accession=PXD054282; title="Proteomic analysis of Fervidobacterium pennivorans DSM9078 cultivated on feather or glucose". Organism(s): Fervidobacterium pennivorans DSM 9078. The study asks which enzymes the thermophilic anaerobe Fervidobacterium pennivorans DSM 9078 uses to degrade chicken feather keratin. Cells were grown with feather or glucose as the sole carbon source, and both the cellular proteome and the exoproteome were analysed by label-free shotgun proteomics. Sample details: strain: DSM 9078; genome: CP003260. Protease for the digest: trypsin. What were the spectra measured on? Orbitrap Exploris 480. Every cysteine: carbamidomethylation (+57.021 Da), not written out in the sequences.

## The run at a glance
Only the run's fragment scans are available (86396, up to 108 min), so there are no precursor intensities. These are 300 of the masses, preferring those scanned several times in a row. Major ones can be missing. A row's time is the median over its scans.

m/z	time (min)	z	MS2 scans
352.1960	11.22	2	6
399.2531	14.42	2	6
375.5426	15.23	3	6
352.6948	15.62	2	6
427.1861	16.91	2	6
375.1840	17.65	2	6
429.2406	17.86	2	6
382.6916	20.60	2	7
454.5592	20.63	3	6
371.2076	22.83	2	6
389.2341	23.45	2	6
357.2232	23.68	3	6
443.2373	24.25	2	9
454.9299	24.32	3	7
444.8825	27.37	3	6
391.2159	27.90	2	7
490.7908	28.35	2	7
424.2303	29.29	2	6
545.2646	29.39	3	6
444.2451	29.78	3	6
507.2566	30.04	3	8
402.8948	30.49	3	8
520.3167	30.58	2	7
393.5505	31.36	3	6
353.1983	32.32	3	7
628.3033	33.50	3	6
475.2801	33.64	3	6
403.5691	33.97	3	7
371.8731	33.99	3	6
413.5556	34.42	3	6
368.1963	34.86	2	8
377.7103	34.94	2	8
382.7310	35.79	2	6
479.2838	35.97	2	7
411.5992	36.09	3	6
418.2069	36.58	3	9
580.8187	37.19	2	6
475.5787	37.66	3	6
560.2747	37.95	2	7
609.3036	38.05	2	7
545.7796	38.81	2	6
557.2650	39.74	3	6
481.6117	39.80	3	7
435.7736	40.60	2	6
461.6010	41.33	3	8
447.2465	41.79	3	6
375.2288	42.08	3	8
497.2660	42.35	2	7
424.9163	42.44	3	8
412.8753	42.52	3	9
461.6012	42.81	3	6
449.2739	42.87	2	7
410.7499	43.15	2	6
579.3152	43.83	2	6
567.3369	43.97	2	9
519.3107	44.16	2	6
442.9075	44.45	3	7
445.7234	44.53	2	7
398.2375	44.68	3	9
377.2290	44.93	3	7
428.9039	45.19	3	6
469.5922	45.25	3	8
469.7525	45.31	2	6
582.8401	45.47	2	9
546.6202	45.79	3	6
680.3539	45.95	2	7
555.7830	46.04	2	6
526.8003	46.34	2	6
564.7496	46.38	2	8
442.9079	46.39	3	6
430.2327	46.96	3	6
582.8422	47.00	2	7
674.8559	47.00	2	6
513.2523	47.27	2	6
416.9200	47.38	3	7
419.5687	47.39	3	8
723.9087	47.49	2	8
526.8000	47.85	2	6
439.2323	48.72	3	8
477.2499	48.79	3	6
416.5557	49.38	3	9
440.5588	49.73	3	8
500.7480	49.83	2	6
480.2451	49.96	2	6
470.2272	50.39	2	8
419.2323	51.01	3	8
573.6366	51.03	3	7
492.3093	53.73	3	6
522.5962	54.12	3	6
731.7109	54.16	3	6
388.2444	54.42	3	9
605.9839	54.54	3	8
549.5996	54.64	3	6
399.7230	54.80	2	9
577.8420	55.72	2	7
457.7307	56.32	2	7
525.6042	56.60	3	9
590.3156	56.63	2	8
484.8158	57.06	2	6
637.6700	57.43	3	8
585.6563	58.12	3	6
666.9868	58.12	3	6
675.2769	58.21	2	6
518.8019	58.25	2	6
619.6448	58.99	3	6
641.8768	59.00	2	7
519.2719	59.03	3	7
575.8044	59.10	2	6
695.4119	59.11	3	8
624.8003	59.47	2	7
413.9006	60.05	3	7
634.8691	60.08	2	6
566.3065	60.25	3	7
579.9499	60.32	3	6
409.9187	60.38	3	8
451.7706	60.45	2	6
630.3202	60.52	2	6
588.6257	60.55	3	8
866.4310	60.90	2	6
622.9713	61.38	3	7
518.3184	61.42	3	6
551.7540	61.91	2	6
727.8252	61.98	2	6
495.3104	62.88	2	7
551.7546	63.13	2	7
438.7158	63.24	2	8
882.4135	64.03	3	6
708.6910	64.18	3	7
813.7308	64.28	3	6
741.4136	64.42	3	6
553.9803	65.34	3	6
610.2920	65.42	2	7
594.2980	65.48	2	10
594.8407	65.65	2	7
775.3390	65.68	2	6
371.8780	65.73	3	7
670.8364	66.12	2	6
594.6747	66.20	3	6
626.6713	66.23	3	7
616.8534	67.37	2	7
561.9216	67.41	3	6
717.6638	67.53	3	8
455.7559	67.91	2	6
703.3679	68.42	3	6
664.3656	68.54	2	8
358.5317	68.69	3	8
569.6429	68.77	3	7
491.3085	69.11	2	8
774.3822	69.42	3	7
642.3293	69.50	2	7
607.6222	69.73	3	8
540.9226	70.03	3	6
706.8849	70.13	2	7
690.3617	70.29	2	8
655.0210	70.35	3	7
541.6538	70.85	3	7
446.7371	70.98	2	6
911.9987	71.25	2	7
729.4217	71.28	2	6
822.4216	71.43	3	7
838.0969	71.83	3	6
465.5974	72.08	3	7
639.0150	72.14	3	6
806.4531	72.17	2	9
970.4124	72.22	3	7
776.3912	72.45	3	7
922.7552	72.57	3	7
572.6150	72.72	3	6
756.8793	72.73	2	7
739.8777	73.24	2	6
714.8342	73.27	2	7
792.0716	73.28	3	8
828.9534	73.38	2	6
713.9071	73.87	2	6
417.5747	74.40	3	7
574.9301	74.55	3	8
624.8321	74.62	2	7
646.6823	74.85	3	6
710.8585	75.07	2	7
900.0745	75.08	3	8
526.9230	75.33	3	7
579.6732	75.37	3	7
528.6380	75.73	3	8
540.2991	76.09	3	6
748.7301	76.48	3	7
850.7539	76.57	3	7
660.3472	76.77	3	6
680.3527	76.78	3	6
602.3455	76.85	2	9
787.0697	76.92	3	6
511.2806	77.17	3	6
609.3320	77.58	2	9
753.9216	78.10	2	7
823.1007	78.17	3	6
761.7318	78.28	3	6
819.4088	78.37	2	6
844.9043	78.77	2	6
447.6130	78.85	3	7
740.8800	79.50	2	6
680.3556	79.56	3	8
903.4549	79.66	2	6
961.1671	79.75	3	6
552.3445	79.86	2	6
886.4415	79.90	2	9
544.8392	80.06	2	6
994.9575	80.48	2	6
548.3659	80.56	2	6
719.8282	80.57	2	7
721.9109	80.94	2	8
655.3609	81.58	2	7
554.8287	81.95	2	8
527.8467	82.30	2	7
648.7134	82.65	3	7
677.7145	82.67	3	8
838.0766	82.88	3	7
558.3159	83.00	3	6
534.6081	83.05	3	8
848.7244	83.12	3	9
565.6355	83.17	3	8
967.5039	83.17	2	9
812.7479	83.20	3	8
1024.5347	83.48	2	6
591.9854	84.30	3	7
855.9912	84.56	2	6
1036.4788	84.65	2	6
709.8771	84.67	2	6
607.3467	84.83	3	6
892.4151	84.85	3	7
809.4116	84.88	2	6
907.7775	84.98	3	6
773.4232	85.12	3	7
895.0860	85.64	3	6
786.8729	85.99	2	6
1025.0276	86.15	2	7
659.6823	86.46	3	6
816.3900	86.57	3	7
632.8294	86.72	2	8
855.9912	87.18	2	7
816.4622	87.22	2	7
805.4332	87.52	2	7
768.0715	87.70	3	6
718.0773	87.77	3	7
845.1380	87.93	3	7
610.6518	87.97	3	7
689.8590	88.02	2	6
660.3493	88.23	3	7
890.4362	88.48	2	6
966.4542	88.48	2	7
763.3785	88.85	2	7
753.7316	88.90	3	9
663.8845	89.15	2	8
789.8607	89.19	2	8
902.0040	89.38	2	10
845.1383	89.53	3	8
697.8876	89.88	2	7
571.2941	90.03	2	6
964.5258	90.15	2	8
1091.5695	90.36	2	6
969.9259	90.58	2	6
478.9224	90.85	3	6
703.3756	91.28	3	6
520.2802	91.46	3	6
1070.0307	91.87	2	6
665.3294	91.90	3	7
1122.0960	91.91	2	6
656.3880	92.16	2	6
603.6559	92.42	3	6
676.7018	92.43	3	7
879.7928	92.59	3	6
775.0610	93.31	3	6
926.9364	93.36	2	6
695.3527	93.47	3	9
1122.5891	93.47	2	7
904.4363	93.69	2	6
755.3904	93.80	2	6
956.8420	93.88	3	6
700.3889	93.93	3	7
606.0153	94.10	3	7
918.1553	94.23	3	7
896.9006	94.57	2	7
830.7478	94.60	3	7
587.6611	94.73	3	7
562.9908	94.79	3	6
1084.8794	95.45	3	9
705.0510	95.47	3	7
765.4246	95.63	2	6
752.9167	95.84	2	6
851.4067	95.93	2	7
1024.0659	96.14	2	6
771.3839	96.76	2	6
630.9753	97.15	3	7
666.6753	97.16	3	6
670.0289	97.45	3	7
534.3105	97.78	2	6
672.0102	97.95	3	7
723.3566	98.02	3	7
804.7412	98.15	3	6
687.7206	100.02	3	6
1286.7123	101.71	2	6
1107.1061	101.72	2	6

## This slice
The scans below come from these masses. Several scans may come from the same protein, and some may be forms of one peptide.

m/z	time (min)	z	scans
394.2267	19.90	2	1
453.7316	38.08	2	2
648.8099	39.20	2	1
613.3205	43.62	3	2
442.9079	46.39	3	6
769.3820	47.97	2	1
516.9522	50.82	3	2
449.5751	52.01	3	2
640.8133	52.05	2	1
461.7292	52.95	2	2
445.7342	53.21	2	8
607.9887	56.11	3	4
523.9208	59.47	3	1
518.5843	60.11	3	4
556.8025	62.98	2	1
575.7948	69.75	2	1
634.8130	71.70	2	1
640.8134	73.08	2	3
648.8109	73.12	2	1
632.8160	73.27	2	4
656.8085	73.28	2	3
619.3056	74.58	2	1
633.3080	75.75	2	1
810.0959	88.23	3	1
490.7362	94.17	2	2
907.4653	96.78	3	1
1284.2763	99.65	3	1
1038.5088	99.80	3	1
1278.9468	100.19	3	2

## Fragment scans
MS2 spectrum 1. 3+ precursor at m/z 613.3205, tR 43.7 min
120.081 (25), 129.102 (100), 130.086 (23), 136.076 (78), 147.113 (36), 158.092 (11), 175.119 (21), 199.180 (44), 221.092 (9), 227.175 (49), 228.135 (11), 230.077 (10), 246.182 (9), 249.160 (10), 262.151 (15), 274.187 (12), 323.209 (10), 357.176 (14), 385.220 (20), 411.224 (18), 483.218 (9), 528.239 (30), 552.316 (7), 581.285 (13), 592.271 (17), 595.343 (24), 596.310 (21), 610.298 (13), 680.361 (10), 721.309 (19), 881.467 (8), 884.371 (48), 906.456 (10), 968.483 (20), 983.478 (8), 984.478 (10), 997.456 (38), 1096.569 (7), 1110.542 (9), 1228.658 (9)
Best match: YGFKNPPKTW[Oxidation]DELVK, doubtful
Protein: Carbohydrate ABC transporter substrate-binding protein, CUT1 family (Ferpe_0504, H9UAU9), if the peptide is right
Peak labels:
y1	147.11
y2	246.18
y7	906.46
y10	1228.66
b2	221.09
b5	610.30
y1-H2O	129.10
y1-NH3	130.09
internal PPK	323.21
imm F	120.08
imm Y	136.08

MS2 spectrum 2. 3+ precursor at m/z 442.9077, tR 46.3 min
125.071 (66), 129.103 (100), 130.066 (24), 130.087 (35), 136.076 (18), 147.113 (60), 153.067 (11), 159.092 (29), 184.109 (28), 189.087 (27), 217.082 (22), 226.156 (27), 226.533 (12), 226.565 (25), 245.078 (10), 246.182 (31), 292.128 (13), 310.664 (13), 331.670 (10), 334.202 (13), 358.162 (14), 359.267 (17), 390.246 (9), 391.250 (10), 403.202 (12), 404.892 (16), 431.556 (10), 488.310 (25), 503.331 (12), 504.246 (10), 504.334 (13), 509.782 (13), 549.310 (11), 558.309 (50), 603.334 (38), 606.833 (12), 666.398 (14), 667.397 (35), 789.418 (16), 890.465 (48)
Best match: NPPKTWDELVK, confident
Protein: Carbohydrate ABC transporter substrate-binding protein, CUT1 family (Ferpe_0504, H9UAU9)
Peak labels:
y1	147.11
y2	246.18
y3	359.27
y4	488.31
y5	603.33
y6	789.42
y7	890.47
y8^2+	509.78
y9^2+	558.31
y10^2+	606.83
y10^3+	404.89
y1-H2O	129.10
y1-NH3	130.09
y9-H2O^2+	549.31
b3-NH3	292.13
a2	184.11
internal DE-CO	217.08
internal PK	226.16
internal DE	245.08
internal DEL	358.16
imm W	159.09

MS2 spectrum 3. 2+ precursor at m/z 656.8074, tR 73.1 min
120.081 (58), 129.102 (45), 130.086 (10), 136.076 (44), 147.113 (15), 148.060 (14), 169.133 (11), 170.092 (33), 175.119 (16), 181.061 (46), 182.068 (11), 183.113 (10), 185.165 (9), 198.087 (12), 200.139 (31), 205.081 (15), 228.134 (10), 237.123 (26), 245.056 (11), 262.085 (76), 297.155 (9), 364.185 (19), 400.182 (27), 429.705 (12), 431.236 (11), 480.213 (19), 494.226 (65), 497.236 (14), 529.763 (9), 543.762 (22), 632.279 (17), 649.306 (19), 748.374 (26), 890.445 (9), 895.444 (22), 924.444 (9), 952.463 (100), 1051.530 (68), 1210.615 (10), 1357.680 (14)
Best match: NM[Oxidation]VGFVW[Dioxidation]QGAR, fairly confident
Protein: Carbohydrate ABC transporter substrate-binding protein, CUT1 family (Ferpe_0504, H9UAU9)
Peak labels:
y1	175.12
y4	431.24
y5	649.31
y6	748.37
y7	895.44
y8	952.46
y9	1051.53
b2	262.09
y5-NH3	632.28
b2-CH4SO	198.09
b2-NH3	245.06
b3-CH4SO	297.16
imm F	120.08

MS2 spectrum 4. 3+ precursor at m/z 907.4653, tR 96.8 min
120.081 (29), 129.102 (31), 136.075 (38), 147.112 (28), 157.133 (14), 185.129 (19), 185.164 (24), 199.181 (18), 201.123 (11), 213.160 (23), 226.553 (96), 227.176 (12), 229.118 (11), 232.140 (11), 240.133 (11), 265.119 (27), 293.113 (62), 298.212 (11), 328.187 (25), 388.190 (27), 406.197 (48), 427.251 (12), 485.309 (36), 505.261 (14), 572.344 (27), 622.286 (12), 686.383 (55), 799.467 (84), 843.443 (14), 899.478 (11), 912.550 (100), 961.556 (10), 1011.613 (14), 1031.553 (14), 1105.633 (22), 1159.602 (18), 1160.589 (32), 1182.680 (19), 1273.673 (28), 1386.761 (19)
Best match: EYLVSFGGDVLDDQGNVIINSPAAVK, fairly confident
Protein: Carbohydrate ABC transporter substrate-binding protein, CUT1 family (Ferpe_0504, H9UAU9)
Peak labels:
y1	147.11
y5	485.31
y6	572.34
y7	686.38
y8	799.47
y9	912.55
y10	1011.61
y12	1182.68
b2	293.11
b3	406.20
b4	505.26
y1-H2O	129.10
b3-H2O	388.19
a2	265.12
internal LV-CO	185.16
internal II-CO	199.18
internal LD-CO	201.12
internal LV	213.16
internal II	227.18
internal LD	229.12
internal PAA	240.13
internal DVL	328.19
imm F	120.08
imm Y	136.08

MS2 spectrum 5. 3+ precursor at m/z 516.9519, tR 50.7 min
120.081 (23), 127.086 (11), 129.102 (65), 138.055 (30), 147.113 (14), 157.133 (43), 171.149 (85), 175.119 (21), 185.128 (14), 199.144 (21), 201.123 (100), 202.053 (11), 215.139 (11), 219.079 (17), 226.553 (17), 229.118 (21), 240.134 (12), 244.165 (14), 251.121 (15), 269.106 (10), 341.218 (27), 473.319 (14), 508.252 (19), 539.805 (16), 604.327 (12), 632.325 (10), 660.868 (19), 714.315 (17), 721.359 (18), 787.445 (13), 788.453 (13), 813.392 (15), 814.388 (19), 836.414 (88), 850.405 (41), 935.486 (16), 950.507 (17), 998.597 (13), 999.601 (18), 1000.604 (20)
Best match: DLLEKYGFKNPPK, confident
Protein: Carbohydrate ABC transporter substrate-binding protein, CUT1 family (Ferpe_0504, H9UAU9)
Peak labels:
y1	147.11
y2	244.17
y3	341.22
y7	787.45
y8	950.51
y9^2+	539.81
y10^2+	604.33
y11^2+	660.87
b2	229.12
y1-H2O	129.10
a2	201.12
imm F	120.08
y7 isotope	788.45

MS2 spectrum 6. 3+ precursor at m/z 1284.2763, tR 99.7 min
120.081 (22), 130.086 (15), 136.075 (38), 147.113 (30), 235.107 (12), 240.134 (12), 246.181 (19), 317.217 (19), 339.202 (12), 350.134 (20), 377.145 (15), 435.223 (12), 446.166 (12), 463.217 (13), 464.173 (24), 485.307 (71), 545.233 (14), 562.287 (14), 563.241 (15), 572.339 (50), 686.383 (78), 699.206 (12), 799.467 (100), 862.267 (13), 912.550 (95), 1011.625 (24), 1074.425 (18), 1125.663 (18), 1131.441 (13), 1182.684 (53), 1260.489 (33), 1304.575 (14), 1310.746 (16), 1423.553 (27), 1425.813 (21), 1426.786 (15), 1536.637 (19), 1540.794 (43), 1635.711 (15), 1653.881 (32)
Against scan 4, this peptide measures about 1130.43 Da heavier. The peaks in common include scan 4's y1, y5, y6, y7, y8, y9, y10 and y12. Moved by the same mass: scan 4's b2 to 1423.55 (b11 here), b3 to 1536.64 (b12 here), b4 to 1635.71 (b13 here).
Best match: YEGLVCDFM[Oxidation]EYLVSFGGDVLDDQGNVIINSPAAVK, confident
Protein: Carbohydrate ABC transporter substrate-binding protein, CUT1 family (Ferpe_0504, H9UAU9)
Peak labels:
y1	147.11
y2	246.18
y3	317.22
y5	485.31
y6	572.34
y7	686.38
y8	799.47
y9	912.55
y10	1011.63
y11	1125.66
y12	1182.68
y13	1310.75
y15	1540.79
y16	1653.88
b3	350.13
b4	463.22
b5	562.29
b9	1131.44
b10	1260.49
b11	1423.55
b12	1536.64
b13	1635.71
y1-NH3	130.09
a4	435.22
internal SF	235.11
internal PAA	240.13
internal PAAV	339.20
internal FGGD	377.15
imm F	120.08
imm Y	136.08

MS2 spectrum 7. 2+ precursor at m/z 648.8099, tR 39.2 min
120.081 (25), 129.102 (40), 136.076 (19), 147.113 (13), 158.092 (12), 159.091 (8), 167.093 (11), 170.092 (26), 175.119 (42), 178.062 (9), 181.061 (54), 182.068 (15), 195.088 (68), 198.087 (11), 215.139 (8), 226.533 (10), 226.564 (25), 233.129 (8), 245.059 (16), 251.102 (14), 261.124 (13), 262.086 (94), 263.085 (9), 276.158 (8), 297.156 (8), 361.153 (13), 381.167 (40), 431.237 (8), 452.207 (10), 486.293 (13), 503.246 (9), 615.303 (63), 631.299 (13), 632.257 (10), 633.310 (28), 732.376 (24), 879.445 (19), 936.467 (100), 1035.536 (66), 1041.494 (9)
Compared with scan 3, this peptide measures about 16.00 Da lighter. Shared peaks include scan 3's b2, y1 and y4. Shifted by that mass: scan 3's y5 to 633.31, y6 to 732.38, y7 to 879.45, y8 to 936.47, y9 to 1035.54.
Best match: NM[Oxidation]VGFVW[Oxidation]QGAR, fairly confident
Protein: Carbohydrate ABC transporter substrate-binding protein, CUT1 family (Ferpe_0504, H9UAU9)
Peak labels:
y1	175.12
y4	431.24
y5	633.31
y6	732.38
y7	879.45
y8	936.47
y9	1035.54
b2	262.09
b3	361.15
y1-NH3	158.09
b2-CH4SO	198.09
b2-NH3	245.06
b3-CH4SO	297.16
imm F	120.08
imm W	159.09

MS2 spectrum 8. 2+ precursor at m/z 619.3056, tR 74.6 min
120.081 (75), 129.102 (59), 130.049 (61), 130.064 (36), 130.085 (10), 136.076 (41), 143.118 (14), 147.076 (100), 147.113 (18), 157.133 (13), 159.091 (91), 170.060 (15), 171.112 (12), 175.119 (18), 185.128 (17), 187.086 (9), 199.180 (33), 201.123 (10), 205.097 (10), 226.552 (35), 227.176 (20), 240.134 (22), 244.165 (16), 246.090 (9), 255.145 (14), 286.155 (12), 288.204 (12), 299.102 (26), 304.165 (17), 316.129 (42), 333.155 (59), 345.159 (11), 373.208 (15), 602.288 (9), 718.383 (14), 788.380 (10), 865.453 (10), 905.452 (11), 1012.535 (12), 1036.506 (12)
Best match: EKNMVGFVWQ, tentative; KENMVGFVWQ, doubtful
The peaks leave doubt about the order of one residue pair.
Protein: Carbohydrate ABC transporter substrate-binding protein, CUT1 family (Ferpe_0504, H9UAU9), if the peptide is right
Peak labels (top candidate):
y1	147.08
y2	333.16
b5	602.29
b8	905.45
y1-NH3	130.05
y2-NH3	316.13
b2-H2O	240.13
b7-H2O	788.38
internal GF	205.10
internal NM	246.09
internal VW	286.16
internal VGF	304.17
internal NMV	345.16
imm F	120.08
imm W	159.09

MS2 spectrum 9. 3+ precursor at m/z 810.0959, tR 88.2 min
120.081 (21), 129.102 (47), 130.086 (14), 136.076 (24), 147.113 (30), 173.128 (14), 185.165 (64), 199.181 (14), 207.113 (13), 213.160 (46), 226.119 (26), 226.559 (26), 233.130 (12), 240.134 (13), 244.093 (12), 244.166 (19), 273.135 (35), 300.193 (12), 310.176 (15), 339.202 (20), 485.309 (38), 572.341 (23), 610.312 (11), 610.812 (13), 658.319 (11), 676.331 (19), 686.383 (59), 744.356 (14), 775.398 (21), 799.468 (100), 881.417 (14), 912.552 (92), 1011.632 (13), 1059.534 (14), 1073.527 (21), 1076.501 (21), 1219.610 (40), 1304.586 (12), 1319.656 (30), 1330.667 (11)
Relative to scan 4, this peptide measures about 292.11 Da lighter. The peaks in common include that scan's y1, y5, y6, y7, y8 and y9. Shifted by that mass: scan 4's b4 to 213.16 (b2 here).
Best match: LVSFGGDVLDDQGNVIINSPAAVK, fairly confident
Protein: Carbohydrate ABC transporter substrate-binding protein, CUT1 family (Ferpe_0504, H9UAU9)
Peak labels:
y1	147.11
y5	485.31
y6	572.34
y7	686.38
y8	799.47
y9	912.55
b2	213.16
b3	300.19
b7	676.33
b8	775.40
y1-H2O	129.10
y1-NH3	130.09
b7-H2O	658.32
a2	185.17
internal PAA	240.13
internal DQ	244.09
internal PAAV	339.20
imm F	120.08

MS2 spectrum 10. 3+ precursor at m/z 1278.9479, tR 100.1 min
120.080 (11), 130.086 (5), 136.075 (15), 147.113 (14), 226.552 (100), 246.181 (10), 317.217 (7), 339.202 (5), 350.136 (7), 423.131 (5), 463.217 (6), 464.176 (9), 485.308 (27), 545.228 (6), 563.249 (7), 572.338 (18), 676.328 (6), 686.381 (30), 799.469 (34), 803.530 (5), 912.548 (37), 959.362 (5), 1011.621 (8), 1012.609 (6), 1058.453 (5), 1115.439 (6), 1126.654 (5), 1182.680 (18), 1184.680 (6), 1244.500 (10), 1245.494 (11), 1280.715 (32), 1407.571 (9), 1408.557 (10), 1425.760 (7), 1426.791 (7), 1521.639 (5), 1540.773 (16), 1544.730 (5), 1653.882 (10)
Against scan 6, the neutral mass is about 15.99 Da lighter. The peaks in common include that scan's y6, y7, y8, y9, y10, y12, y15 and y16. Moved by the same mass: scan 6's b9 to 1115.44, b10 to 1244.50, b11 to 1407.57.
Best match: YEGLVCDFMEYLVSFGGDVLDDQGNVIINSPAAVK, confident
Protein: Carbohydrate ABC transporter substrate-binding protein, CUT1 family (Ferpe_0504, H9UAU9)
Peak labels:
y1	147.11
y2	246.18
y3	317.22
y5	485.31
y6	572.34
y7	686.38
y8	799.47
y9	912.55
y10	1011.62
y12	1182.68
y14	1425.76
y15	1540.77
y16	1653.88
b3	350.14
b4	463.22
b9	1115.44
b10	1244.50
b11	1407.57
y1-NH3	130.09
internal PAAV	339.20
internal CDF	423.13
imm F	120.08
imm Y	136.08
b10 isotope	1245.49

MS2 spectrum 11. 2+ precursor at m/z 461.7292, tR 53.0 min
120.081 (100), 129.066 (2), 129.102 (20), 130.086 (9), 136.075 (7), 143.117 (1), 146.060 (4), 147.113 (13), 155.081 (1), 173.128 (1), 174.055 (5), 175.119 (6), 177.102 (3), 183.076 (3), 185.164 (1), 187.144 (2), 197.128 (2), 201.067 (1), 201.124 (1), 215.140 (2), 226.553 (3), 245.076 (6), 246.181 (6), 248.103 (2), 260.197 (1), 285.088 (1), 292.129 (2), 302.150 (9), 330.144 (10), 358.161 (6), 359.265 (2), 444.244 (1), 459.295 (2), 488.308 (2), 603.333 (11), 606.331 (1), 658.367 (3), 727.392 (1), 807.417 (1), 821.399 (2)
Against scan 2, this peptide measures about 404.26 Da lighter. Shared peaks include scan 2's y1, y2, y3, y4 and y5.
Best match: TW[Dioxidation]DELVK, fairly confident
Protein: Carbohydrate ABC transporter substrate-binding protein, CUT1 family (Ferpe_0504, H9UAU9)
Peak labels:
y1	147.11
y2	246.18
y3	359.27
y4	488.31
y5	603.33
y6	821.40
y1-H2O	129.10
y1-NH3	130.09
a2	292.13

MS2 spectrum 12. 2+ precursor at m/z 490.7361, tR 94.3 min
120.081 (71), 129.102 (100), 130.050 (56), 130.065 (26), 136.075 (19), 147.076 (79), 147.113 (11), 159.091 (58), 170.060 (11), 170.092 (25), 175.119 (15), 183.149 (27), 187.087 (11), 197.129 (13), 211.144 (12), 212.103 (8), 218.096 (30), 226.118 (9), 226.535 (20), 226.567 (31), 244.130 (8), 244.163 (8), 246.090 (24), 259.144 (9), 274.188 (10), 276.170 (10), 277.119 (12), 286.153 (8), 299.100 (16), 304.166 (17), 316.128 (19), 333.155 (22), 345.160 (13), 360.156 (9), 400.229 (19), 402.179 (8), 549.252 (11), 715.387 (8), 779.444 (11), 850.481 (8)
Best match: NMVGFVWQ, confident
Protein: Carbohydrate ABC transporter substrate-binding protein, CUT1 family (Ferpe_0504, H9UAU9)
Peak labels:
y1	147.08
y2	333.16
b2	246.09
b3	345.16
b4	402.18
b5	549.25
y1-NH3	130.05
y2-NH3	316.13
a2	218.10
internal VW	286.15
internal VGF	304.17
imm F	120.08
imm W	159.09

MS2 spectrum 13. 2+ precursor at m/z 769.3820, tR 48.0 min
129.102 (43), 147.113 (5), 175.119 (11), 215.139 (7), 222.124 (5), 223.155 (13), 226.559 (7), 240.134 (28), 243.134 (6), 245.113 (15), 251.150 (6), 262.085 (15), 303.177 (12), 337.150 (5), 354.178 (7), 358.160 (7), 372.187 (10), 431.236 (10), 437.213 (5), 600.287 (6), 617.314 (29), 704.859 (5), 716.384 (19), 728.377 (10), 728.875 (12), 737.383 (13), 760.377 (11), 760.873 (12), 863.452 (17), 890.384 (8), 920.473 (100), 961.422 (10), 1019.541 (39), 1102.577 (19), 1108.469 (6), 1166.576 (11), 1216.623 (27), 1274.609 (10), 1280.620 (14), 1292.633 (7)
Best match: EKNM[Oxidation]VGFVWQGAR, confident
Protein: Carbohydrate ABC transporter substrate-binding protein, CUT1 family (Ferpe_0504, H9UAU9)
Peak labels:
y1	175.12
y3	303.18
y4	431.24
y5	617.31
y6	716.38
y7	863.45
y8	920.47
y9	1019.54
y10	1166.58
y11	1280.62
y12^2+	704.86
b3	372.19
y10-CH4SO	1102.58
y11-CH4SO	1216.62
b2-H2O	240.13
b3-H2O	354.18
b11-H2O	1274.61
parent-CH4SO^2+	737.38
parent-H2O^2+	760.38
parent-NH3^2+	760.87
internal NM[Oxidation]	262.09

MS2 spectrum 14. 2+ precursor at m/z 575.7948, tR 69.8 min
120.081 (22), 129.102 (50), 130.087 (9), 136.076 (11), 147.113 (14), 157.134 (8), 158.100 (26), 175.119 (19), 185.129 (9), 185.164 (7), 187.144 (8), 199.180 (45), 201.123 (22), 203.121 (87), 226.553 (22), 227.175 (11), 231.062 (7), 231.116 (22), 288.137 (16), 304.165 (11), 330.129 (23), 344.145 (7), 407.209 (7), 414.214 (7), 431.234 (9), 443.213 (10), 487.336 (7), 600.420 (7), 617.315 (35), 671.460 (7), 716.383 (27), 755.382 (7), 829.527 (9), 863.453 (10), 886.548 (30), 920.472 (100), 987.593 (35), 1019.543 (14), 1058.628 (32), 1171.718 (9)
Against scan 13, this peptide measures about 387.17 Da lighter. Shared peaks include that scan's y1, y4, y5, y6, y7, y8 and y9.
Best match: MVGFVWQGAR, confident
Protein: Carbohydrate ABC transporter substrate-binding protein, CUT1 family (Ferpe_0504, H9UAU9)
Peak labels:
y1	175.12
y4	431.23
y5	617.32
y6	716.38
y7	863.45
y8	920.47
y9	1019.54
b2	231.12
b3	288.14
y4-NH3	414.21
a2	203.12
internal VGF	304.17
imm F	120.08

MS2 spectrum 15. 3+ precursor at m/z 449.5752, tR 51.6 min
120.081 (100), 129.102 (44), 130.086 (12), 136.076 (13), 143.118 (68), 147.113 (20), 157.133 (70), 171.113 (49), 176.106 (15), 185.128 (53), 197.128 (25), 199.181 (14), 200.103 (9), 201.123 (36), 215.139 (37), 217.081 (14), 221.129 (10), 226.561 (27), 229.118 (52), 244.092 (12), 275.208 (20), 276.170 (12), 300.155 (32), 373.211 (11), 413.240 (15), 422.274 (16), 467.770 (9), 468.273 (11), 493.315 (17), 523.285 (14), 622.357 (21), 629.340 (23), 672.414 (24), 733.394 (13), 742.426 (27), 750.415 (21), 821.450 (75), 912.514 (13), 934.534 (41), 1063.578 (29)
Best match: FTDAGLLYYRK, fairly confident
Protein: Carbohydrate ABC transporter substrate-binding protein, CUT1 family (Ferpe_0504, H9UAU9)
Peak labels:
y1	147.11
y4	629.34
y5	742.43
y7	912.51
y1-H2O	129.10
y1-NH3	130.09
a2	221.13
imm F	120.08
imm Y	136.08

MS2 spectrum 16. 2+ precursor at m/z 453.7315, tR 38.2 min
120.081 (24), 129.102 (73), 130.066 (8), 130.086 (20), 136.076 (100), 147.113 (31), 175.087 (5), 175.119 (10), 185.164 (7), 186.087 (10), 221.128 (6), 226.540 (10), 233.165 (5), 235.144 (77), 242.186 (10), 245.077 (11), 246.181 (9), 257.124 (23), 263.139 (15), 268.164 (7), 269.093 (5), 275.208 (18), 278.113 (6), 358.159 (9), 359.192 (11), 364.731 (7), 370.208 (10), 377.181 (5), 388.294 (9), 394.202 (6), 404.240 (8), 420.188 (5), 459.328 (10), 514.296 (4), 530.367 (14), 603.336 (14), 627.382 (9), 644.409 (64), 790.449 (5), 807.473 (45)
Best match: TW[Oxidation]DELVK, tentative
Protein: Carbohydrate ABC transporter substrate-binding protein, CUT1 family (Ferpe_0504, H9UAU9), if the peptide is right
Peak labels:
y1	147.11
y2	246.18
y5	603.34
y1-H2O	129.10
y1-NH3	130.09
y6-H2O^2+	394.20

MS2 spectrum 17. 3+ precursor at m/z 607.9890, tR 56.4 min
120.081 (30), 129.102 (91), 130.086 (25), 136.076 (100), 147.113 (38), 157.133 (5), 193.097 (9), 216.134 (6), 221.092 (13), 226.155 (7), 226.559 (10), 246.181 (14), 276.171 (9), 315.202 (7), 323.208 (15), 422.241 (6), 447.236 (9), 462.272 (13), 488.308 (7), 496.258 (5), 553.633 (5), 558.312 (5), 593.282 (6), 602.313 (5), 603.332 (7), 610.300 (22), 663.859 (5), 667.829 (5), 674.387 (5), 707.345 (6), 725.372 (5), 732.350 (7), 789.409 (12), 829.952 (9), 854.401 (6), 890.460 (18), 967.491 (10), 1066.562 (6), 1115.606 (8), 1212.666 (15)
Relative to scan 2, the neutral mass is about 495.24 Da heavier. Shared peaks include that scan's y1, y2, y4, y5, y6, y7 and y9^2+.
Best match: YGFKNPPKTWDELVK, confident
Protein: Carbohydrate ABC transporter substrate-binding protein, CUT1 family (Ferpe_0504, H9UAU9)
Peak labels:
y1	147.11
y2	246.18
y4	488.31
y5	603.33
y6	789.41
y7	890.46
y9	1115.61
y9^2+	558.31
y10	1212.67
y11^2+	663.86
y14^2+	829.95
y14^3+	553.63
b2	221.09
b4	496.26
b5	610.30
b6	707.35
b11^2+	667.83
b12^2+	732.35
y1-H2O	129.10
y1-NH3	130.09
b5-NH3	593.28
a2	193.10
parent-NH3^3+	602.31
internal PK	226.16
internal FK	276.17
internal PPK	323.21
internal GFKN	447.24
imm F	120.08
imm Y	136.08

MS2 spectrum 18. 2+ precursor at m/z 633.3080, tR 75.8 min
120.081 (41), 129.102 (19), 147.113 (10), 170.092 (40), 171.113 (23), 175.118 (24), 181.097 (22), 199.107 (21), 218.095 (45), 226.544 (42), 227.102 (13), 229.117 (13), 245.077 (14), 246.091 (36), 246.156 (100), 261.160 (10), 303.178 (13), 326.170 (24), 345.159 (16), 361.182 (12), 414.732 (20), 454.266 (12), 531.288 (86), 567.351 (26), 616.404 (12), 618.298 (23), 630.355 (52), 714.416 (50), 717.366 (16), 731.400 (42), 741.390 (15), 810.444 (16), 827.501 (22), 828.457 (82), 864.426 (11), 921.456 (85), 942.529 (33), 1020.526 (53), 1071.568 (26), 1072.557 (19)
Against scan 12, the neutral mass is about 285.14 Da heavier. Recurring here: that scan's b2 and b3. Shifted by that mass: scan 12's y2 to 618.30 (y5 here).
Best match: NMVGFVWQ[Deamidated]GAR, confident
Protein: Carbohydrate ABC transporter substrate-binding protein, CUT1 family (Ferpe_0504, H9UAU9)
Peak labels:
y1	175.12
y2	246.16
y3	303.18
y5	618.30
y6	717.37
y8	921.46
y9	1020.53
b2	246.09
b3	345.16
a2	218.10
imm F	120.08

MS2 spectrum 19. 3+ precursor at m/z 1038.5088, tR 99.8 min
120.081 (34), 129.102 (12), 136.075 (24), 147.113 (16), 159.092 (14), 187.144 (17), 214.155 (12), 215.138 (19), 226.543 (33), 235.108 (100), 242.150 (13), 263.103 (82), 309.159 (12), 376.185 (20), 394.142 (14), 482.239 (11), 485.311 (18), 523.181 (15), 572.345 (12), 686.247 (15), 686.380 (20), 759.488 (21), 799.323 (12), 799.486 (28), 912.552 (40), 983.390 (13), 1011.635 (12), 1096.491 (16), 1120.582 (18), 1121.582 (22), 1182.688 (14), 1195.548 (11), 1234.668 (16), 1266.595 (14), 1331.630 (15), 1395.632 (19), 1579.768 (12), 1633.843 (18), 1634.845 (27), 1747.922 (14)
Relative to scan 4, the neutral mass is about 393.13 Da heavier. The peaks in common include scan 4's y1, y5, y6, y7, y9, y10 and y12. Shifted by that mass: scan 4's b2 to 686.25 (b5 here), b3 to 799.32 (b6 here).
Best match: DFMEYLVSFGGDVLDDQGNVIINSPAAVK, fairly confident
Protein: Carbohydrate ABC transporter substrate-binding protein, CUT1 family (Ferpe_0504, H9UAU9)
Peak labels:
y1	147.11
y5	485.31
y6	572.35
y7	686.38
y9	912.55
y10	1011.64
y12	1182.69
b2	263.10
b3	394.14
b4	523.18
b5	686.25
b6	799.32
y1-H2O	129.10
a2	235.11
internal AAV	242.15
imm F	120.08
imm Y	136.08

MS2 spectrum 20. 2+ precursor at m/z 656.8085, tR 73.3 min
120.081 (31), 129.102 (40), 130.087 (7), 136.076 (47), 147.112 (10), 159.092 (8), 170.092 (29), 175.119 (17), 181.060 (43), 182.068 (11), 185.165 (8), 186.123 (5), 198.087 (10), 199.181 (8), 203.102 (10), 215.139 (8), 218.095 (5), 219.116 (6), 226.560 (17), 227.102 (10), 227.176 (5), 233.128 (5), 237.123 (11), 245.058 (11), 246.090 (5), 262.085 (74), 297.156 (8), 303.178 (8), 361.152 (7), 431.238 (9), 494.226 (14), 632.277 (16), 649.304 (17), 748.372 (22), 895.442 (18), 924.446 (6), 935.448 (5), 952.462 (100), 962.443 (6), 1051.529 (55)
The same precursor as scan 3 and at about the same time. Recurring here: that scan's b2, y1, y4, y5, y6, y7, y8 and y9.
Best match: NM[Oxidation]VGFVW[Dioxidation]QGAR, fairly confident
Protein: Carbohydrate ABC transporter substrate-binding protein, CUT1 family (Ferpe_0504, H9UAU9)
Peak labels:
y1	175.12
y3	303.18
y4	431.24
y5	649.30
y6	748.37
y7	895.44
y8	952.46
y9	1051.53
b2	262.09
b3	361.15
y5-NH3	632.28
b2-CH4SO	198.09
b2-NH3	245.06
b3-CH4SO	297.16
imm F	120.08
imm W	159.09

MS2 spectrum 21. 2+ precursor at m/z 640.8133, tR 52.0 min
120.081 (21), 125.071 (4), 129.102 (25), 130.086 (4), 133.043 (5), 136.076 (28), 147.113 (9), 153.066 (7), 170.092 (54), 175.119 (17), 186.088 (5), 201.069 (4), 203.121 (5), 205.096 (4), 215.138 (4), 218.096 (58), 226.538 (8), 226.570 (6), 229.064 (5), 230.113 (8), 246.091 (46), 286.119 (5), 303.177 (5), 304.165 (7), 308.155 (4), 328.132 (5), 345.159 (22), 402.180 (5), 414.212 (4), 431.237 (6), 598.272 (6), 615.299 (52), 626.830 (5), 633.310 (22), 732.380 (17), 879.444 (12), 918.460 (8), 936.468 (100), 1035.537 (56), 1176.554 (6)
Relative to scan 7, this peptide measures about 15.99 Da lighter. Recurring here: that scan's y1, y4, y5, y6, y7, y8 and y9. Moved by the same mass: that scan's b2 to 246.09, b3 to 345.16.
Best match: NMVGFVW[Oxidation]QGAR, fairly confident
Protein: Carbohydrate ABC transporter substrate-binding protein, CUT1 family (Ferpe_0504, H9UAU9)
Peak labels:
y1	175.12
y3	303.18
y4	431.24
y5	633.31
y6	732.38
y7	879.44
y8	936.47
y9	1035.54
b2	246.09
b3	345.16
b4	402.18
y4-NH3	414.21
b2-NH3	229.06
b3-NH3	328.13
a2	218.10
internal QG	186.09
internal GF	205.10
internal VGF	304.17
imm F	120.08

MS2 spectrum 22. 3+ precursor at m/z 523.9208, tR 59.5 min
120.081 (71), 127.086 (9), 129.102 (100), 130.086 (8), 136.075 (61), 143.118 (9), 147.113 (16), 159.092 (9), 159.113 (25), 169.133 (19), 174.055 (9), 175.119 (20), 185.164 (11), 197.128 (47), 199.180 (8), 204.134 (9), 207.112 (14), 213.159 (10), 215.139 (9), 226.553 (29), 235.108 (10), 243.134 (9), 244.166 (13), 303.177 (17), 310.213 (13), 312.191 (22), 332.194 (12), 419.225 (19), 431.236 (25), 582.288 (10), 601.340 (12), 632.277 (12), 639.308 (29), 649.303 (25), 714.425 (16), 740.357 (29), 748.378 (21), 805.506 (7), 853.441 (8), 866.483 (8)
Best match: EKNM[Oxidation]VGFVW[Dioxidation]QGAR, tentative
Protein: Carbohydrate ABC transporter substrate-binding protein, CUT1 family (Ferpe_0504, H9UAU9), if the peptide is right
Peak labels:
y1	175.12
y3	303.18
y4	431.24
y5	649.30
y6	748.38
y5-NH3	632.28
imm F	120.08
imm W	159.09

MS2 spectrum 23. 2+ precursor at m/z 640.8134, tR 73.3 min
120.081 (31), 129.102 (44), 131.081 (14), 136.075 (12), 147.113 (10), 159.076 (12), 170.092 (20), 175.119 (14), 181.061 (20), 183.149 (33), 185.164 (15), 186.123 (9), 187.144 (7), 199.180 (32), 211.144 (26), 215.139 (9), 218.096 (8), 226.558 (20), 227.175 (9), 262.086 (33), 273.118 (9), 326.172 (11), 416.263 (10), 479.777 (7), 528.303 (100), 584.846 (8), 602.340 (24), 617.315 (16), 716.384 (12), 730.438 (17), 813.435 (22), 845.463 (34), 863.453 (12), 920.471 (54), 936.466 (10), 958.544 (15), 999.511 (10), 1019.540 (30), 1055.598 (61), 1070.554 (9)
Compared with scan 7, the neutral mass is about 15.99 Da lighter. Shared peaks include that scan's b2 and y1. Moved by the same mass: scan 7's y5 to 617.32, y6 to 716.38, y7 to 863.45, y8 to 920.47, y9 to 1019.54.
Best match: NM[Oxidation]VGFVWQGAR, confident
Protein: Carbohydrate ABC transporter substrate-binding protein, CUT1 family (Ferpe_0504, H9UAU9)
Peak labels:
y1	175.12
y5	617.32
y6	716.38
y7	863.45
y8	920.47
y9	1019.54
b2	262.09
imm F	120.08

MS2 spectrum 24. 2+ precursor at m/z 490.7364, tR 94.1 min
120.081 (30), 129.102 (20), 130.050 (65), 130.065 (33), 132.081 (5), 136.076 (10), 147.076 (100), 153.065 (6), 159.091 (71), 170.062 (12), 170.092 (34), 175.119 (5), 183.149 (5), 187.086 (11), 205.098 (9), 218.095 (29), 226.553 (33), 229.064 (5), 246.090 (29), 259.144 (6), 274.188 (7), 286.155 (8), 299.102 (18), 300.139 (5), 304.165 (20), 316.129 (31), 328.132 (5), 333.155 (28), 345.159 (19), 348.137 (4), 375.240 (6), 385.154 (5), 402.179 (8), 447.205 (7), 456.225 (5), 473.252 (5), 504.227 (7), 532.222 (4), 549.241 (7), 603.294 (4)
Same precursor as scan 12 and at about the same time. Shared peaks include scan 12's b2, b3, b4, y1 and y2.
Best match: NMVGFVWQ, confident
Protein: Carbohydrate ABC transporter substrate-binding protein, CUT1 family (Ferpe_0504, H9UAU9)
Peak labels:
y1	147.08
y2	333.16
b2	246.09
b3	345.16
b4	402.18
y1-NH3	130.05
y2-NH3	316.13
b2-NH3	229.06
b3-NH3	328.13
b4-NH3	385.15
b5-NH3	532.22
a2	218.10
internal GF	205.10
internal VW	286.16
internal VGF	304.17
imm F	120.08
imm W	159.09

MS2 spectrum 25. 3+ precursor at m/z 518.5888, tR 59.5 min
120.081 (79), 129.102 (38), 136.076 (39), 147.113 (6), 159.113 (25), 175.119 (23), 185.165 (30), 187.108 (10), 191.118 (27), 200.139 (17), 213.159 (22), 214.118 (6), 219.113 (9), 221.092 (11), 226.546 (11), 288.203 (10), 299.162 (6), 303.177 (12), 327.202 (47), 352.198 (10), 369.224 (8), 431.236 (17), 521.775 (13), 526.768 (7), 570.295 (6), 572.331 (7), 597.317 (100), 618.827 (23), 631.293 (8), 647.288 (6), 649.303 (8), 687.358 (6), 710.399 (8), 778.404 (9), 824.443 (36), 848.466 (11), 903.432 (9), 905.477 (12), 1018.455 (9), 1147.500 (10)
Best match: EKNMVGFVW[Dioxidation]QGAR, tentative
Protein: Carbohydrate ABC transporter substrate-binding protein, CUT1 family (Ferpe_0504, H9UAU9), if the peptide is right
Peak labels:
y1	175.12
y3	303.18
y4	431.24
y5	649.30
imm F	120.08

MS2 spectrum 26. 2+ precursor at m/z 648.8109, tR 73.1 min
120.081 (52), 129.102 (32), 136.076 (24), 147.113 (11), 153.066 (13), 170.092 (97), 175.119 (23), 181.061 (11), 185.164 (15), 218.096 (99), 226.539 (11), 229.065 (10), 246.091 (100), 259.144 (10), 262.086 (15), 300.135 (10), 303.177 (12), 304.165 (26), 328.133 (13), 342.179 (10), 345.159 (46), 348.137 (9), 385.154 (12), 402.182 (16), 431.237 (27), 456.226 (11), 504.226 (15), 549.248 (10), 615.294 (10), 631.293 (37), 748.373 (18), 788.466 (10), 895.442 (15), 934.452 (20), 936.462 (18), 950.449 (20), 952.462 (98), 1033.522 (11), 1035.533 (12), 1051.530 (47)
Relative to scan 3, the neutral mass is about 15.99 Da lighter. Recurring here: that scan's y1, y4, y6, y7, y8 and y9. Moved by the same mass: scan 3's b2 to 246.09.
Best match: NMVGFVW[Dioxidation]QGAR, fairly confident
Protein: Carbohydrate ABC transporter substrate-binding protein, CUT1 family (Ferpe_0504, H9UAU9)
Peak labels:
y1	175.12
y3	303.18
y4	431.24
y6	748.37
y7	895.44
y8	952.46
y9	1051.53
b2	246.09
b3	345.16
b4	402.18
b5	549.25
b2-NH3	229.07
b3-NH3	328.13
b4-NH3	385.15
b6-NH3	631.29
a2	218.10
internal VGF	304.17
imm F	120.08

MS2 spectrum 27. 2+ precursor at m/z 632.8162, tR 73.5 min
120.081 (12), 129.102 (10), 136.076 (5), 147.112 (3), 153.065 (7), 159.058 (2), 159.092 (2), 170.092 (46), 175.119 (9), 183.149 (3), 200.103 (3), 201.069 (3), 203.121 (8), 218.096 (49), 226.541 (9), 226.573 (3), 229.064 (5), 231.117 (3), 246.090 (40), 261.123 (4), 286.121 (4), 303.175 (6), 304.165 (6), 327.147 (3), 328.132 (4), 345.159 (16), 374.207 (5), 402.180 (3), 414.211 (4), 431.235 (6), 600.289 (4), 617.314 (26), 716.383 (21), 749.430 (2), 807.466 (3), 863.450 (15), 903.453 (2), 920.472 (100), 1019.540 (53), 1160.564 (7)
Against scan 18, the neutral mass is about 0.98 Da lighter. The peaks in common include scan 18's b2, b3, y1 and y3. Shifted by that mass: scan 18's y5 to 617.31, y6 to 716.38, y8 to 920.47, y9 to 1019.54.
Best match: NMVGFVWQGAR, confident
Protein: Carbohydrate ABC transporter substrate-binding protein, CUT1 family (Ferpe_0504, H9UAU9)
Peak labels:
y1	175.12
y3	303.18
y4	431.24
y5	617.31
y6	716.38
y7	863.45
y8	920.47
y9	1019.54
b2	246.09
b3	345.16
b4	402.18
y4-NH3	414.21
y5-NH3	600.29
y8-NH3	903.45
b2-NH3	229.06
b3-H2O	327.15
b3-NH3	328.13
a2	218.10
internal MV-CO	203.12
internal MV	231.12
internal VGF	304.17
imm F	120.08
imm W	159.09

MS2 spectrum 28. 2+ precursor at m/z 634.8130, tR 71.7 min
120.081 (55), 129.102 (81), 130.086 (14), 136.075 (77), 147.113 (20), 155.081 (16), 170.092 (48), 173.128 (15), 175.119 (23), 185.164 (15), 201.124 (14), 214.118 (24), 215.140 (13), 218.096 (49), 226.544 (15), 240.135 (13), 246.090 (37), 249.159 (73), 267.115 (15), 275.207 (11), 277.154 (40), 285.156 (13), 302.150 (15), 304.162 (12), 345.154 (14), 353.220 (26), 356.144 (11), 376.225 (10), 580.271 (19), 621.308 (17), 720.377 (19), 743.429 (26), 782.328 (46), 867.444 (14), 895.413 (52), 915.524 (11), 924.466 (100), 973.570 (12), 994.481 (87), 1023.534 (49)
Relative to scan 27, this peptide measures about 3.99 Da heavier. Shared peaks include that scan's b2, b3 and y1. Shifted by that mass: that scan's y5 to 621.31, y6 to 720.38, y7 to 867.44, y8 to 924.47, y9 to 1023.53.
Best match: NMVGFVW[Trp->Kynurenin]QGAR, fairly confident
Protein: Carbohydrate ABC transporter substrate-binding protein, CUT1 family (Ferpe_0504, H9UAU9)
Peak labels:
y1	175.12
y5	621.31
y6	720.38
y7	867.44
y8	924.47
y9	1023.53
b2	246.09
b3	345.15
a2	218.10
internal VGF	304.16
imm F	120.08

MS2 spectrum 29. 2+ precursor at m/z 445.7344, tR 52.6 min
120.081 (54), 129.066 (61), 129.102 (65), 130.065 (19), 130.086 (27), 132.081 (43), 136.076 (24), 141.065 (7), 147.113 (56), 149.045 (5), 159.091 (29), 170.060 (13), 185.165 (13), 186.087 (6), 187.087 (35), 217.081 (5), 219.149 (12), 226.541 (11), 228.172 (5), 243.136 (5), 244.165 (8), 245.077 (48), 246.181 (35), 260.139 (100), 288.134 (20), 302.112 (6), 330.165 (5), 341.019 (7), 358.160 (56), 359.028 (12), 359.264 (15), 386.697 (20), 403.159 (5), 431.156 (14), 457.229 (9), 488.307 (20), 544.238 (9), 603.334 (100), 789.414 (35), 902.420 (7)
Against scan 11, this peptide measures about 31.99 Da lighter. Recurring here: scan 11's y1, y2, y3, y4 and y5. Moved by the same mass: scan 11's y6 to 789.41.
Best match: TWDELVK, confident
Protein: Carbohydrate ABC transporter substrate-binding protein, CUT1 family (Ferpe_0504, H9UAU9)
Peak labels:
y1	147.11
y2	246.18
y3	359.26
y4	488.31
y5	603.33
y6	789.41
b2	288.13
b3	403.16
y1-H2O	129.10
y1-NH3	130.09
y2-H2O	228.17
y6-NH3^2+	386.70
a2	260.14
internal DE-CO	217.08
internal EL	243.14
internal DE	245.08
internal WD	302.11
internal DEL	358.16
internal WDE	431.16
internal DELV	457.23
internal WDEL	544.24
imm W	159.09

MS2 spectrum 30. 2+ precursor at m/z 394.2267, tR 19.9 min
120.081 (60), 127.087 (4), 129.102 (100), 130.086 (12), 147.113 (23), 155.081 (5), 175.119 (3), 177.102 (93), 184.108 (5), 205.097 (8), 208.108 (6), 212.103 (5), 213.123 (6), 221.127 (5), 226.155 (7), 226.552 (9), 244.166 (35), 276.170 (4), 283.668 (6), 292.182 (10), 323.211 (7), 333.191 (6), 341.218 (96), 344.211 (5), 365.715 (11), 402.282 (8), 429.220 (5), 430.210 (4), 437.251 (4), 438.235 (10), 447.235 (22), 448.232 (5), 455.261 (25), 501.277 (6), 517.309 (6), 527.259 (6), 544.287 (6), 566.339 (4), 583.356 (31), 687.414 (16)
Compared with scan 5, the neutral mass is about 761.40 Da lighter. The peaks in common include scan 5's y1, y2 and y3.
Best match: GFKNPPK, confident
Protein: Carbohydrate ABC transporter substrate-binding protein, CUT1 family (Ferpe_0504, H9UAU9)
Peak labels:
y1	147.11
y2	244.17
y3	341.22
y4	455.26
y5	583.36
y5^2+	292.18
y6^2+	365.72
b2	205.10
b3	333.19
b4	447.24
b5	544.29
y1-H2O	129.10
y1-NH3	130.09
y2-H2O	226.16
y4-H2O	437.25
y4-NH3	438.24
y5-NH3^2+	283.67
b4-H2O	429.22
b4-NH3	430.21
b5-NH3	527.26
a2	177.10
internal NP-CO	184.11
internal NP	212.10
internal FK	276.17
imm F	120.08

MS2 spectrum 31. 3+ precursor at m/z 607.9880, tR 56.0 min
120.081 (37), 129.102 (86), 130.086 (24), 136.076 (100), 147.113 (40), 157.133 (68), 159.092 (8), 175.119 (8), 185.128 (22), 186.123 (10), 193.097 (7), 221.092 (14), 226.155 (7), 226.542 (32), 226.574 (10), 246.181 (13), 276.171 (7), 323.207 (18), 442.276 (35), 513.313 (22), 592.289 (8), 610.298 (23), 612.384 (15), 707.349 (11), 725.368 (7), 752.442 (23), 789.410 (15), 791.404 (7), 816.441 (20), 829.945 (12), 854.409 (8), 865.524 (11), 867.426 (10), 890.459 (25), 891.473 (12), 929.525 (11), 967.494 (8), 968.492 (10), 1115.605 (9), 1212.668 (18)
Same precursor as scan 17 and at about the same time. Recurring here: scan 17's b6, y1, y2, y6, y7, y9, y10 and y14^2+.
Best match: YGFKNPPKTWDELVK, confident
Protein: Carbohydrate ABC transporter substrate-binding protein, CUT1 family (Ferpe_0504, H9UAU9)
Peak labels:
y1	147.11
y2	246.18
y6	789.41
y7	890.46
y9	1115.61
y10	1212.67
y14^2+	829.95
b2	221.09
b5	610.30
b6	707.35
y1-H2O	129.10
y1-NH3	130.09
b5-H2O	592.29
a2	193.10
internal PK	226.16
internal FK	276.17
internal PPK	323.21
imm F	120.08
imm Y	136.08
imm W	159.09
Apparently also in the isolation window: AIEEGKYVIGM[Oxidation]VAPAVR, 3+, precursor 607.00. Ions: y1 175.12, b2 185.13, y4 442.28, y5 513.31, y6 612.38, y8 816.44, y9 929.53

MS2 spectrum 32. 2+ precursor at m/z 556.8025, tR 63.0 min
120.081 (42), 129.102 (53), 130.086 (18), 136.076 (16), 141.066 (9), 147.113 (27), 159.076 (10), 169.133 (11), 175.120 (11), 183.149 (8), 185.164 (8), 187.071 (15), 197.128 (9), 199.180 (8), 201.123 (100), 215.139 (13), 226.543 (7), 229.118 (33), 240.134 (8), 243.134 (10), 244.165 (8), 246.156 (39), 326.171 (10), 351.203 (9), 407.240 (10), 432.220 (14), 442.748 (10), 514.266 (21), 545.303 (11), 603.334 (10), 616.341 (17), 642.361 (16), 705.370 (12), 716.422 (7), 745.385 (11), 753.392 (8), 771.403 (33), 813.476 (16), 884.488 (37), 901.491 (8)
Against scan 5, this peptide measures about 436.24 Da lighter. The peaks in common include that scan's b2 and y1. Shifted by that mass, divided by the ion's charge: that scan's y7 to 351.20 (y3 here), y8 to 514.27 (y4 here), y11^2+ to 442.75 (y7^2+ here).
Best match: DLLEKYGFK, confident
Protein: Carbohydrate ABC transporter substrate-binding protein, CUT1 family (Ferpe_0504, H9UAU9)
Peak labels:
y1	147.11
y3	351.20
y4	514.27
y5	642.36
y6	771.40
y7	884.49
y7^2+	442.75
b2	229.12
y1-H2O	129.10
y1-NH3	130.09
y6-H2O	753.39
a2	201.12
internal LE-CO	215.14
internal LE	243.13
imm F	120.08
imm Y	136.08

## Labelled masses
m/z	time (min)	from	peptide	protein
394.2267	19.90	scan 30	GFKNPPK	Carbohydrate ABC transporter substrate-binding protein, CUT1 family (H9UAU9)
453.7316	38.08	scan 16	TW[Oxidation]DELVK (only a guess)	Carbohydrate ABC transporter substrate-binding protein, CUT1 family (H9UAU9), if the peptide is right
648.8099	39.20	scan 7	NM[Oxidation]VGFVW[Oxidation]QGAR	Carbohydrate ABC transporter substrate-binding protein, CUT1 family (H9UAU9)
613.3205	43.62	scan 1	YGFKNPPKTW[Oxidation]DELVK (only a guess)	Carbohydrate ABC transporter substrate-binding protein, CUT1 family (H9UAU9), if the peptide is right
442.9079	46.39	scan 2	NPPKTWDELVK	Carbohydrate ABC transporter substrate-binding protein, CUT1 family (H9UAU9)
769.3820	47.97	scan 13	EKNM[Oxidation]VGFVWQGAR	Carbohydrate ABC transporter substrate-binding protein, CUT1 family (H9UAU9)
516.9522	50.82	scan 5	DLLEKYGFKNPPK	Carbohydrate ABC transporter substrate-binding protein, CUT1 family (H9UAU9)
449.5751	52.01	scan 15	FTDAGLLYYRK	Carbohydrate ABC transporter substrate-binding protein, CUT1 family (H9UAU9)
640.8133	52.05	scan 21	NMVGFVW[Oxidation]QGAR	Carbohydrate ABC transporter substrate-binding protein, CUT1 family (H9UAU9)
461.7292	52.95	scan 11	TW[Dioxidation]DELVK	Carbohydrate ABC transporter substrate-binding protein, CUT1 family (H9UAU9)
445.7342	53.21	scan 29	TWDELVK	Carbohydrate ABC transporter substrate-binding protein, CUT1 family (H9UAU9)
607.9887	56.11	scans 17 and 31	YGFKNPPKTWDELVK	Carbohydrate ABC transporter substrate-binding protein, CUT1 family (H9UAU9)
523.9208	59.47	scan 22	EKNM[Oxidation]VGFVW[Dioxidation]QGAR (only a guess)	Carbohydrate ABC transporter substrate-binding protein, CUT1 family (H9UAU9), if the peptide is right
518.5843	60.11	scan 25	EKNMVGFVW[Dioxidation]QGAR (only a guess)	Carbohydrate ABC transporter substrate-binding protein, CUT1 family (H9UAU9), if the peptide is right
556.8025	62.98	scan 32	DLLEKYGFK	Carbohydrate ABC transporter substrate-binding protein, CUT1 family (H9UAU9)
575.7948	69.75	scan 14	MVGFVWQGAR	Carbohydrate ABC transporter substrate-binding protein, CUT1 family (H9UAU9)
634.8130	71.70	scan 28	NMVGFVW[Trp->Kynurenin]QGAR	Carbohydrate ABC transporter substrate-binding protein, CUT1 family (H9UAU9)
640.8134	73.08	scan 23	NM[Oxidation]VGFVWQGAR	Carbohydrate ABC transporter substrate-binding protein, CUT1 family (H9UAU9)
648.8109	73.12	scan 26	NMVGFVW[Dioxidation]QGAR	Carbohydrate ABC transporter substrate-binding protein, CUT1 family (H9UAU9)
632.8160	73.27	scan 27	NMVGFVWQGAR	Carbohydrate ABC transporter substrate-binding protein, CUT1 family (H9UAU9)
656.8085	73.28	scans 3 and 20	NM[Oxidation]VGFVW[Dioxidation]QGAR	Carbohydrate ABC transporter substrate-binding protein, CUT1 family (H9UAU9)
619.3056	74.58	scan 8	EKNMVGFVWQ (only a guess)	Carbohydrate ABC transporter substrate-binding protein, CUT1 family (H9UAU9), if the peptide is right
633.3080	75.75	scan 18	NMVGFVWQ[Deamidated]GAR	Carbohydrate ABC transporter substrate-binding protein, CUT1 family (H9UAU9)
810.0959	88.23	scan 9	LVSFGGDVLDDQGNVIINSPAAVK	Carbohydrate ABC transporter substrate-binding protein, CUT1 family (H9UAU9)
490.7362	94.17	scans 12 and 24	NMVGFVWQ	Carbohydrate ABC transporter substrate-binding protein, CUT1 family (H9UAU9)
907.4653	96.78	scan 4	EYLVSFGGDVLDDQGNVIINSPAAVK	Carbohydrate ABC transporter substrate-binding protein, CUT1 family (H9UAU9)
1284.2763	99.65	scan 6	YEGLVCDFM[Oxidation]EYLVSFGGDVLDDQGNVIINSPAAVK	Carbohydrate ABC transporter substrate-binding protein, CUT1 family (H9UAU9)
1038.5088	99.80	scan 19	DFMEYLVSFGGDVLDDQGNVIINSPAAVK	Carbohydrate ABC transporter substrate-binding protein, CUT1 family (H9UAU9)
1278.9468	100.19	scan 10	YEGLVCDFMEYLVSFGGDVLDDQGNVIINSPAAVK	Carbohydrate ABC transporter substrate-binding protein, CUT1 family (H9UAU9)

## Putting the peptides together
- Scans 2, 3, 4, 5, 6, 7, 9, 10, 11, 12, 13, 14, 15, 17, 18, 19, 20, 21, 23, 24, 26, 27, 28, 29, 30, 31 and 32: 15 peptides of Carbohydrate ABC transporter substrate-binding protein, CUT1 family (Ferpe_0504, H9UAU9). These scans cover residues 134-164 and 173-220 of its 416 residues. Scans 1, 8, 16, 22 and 25 may belong here too.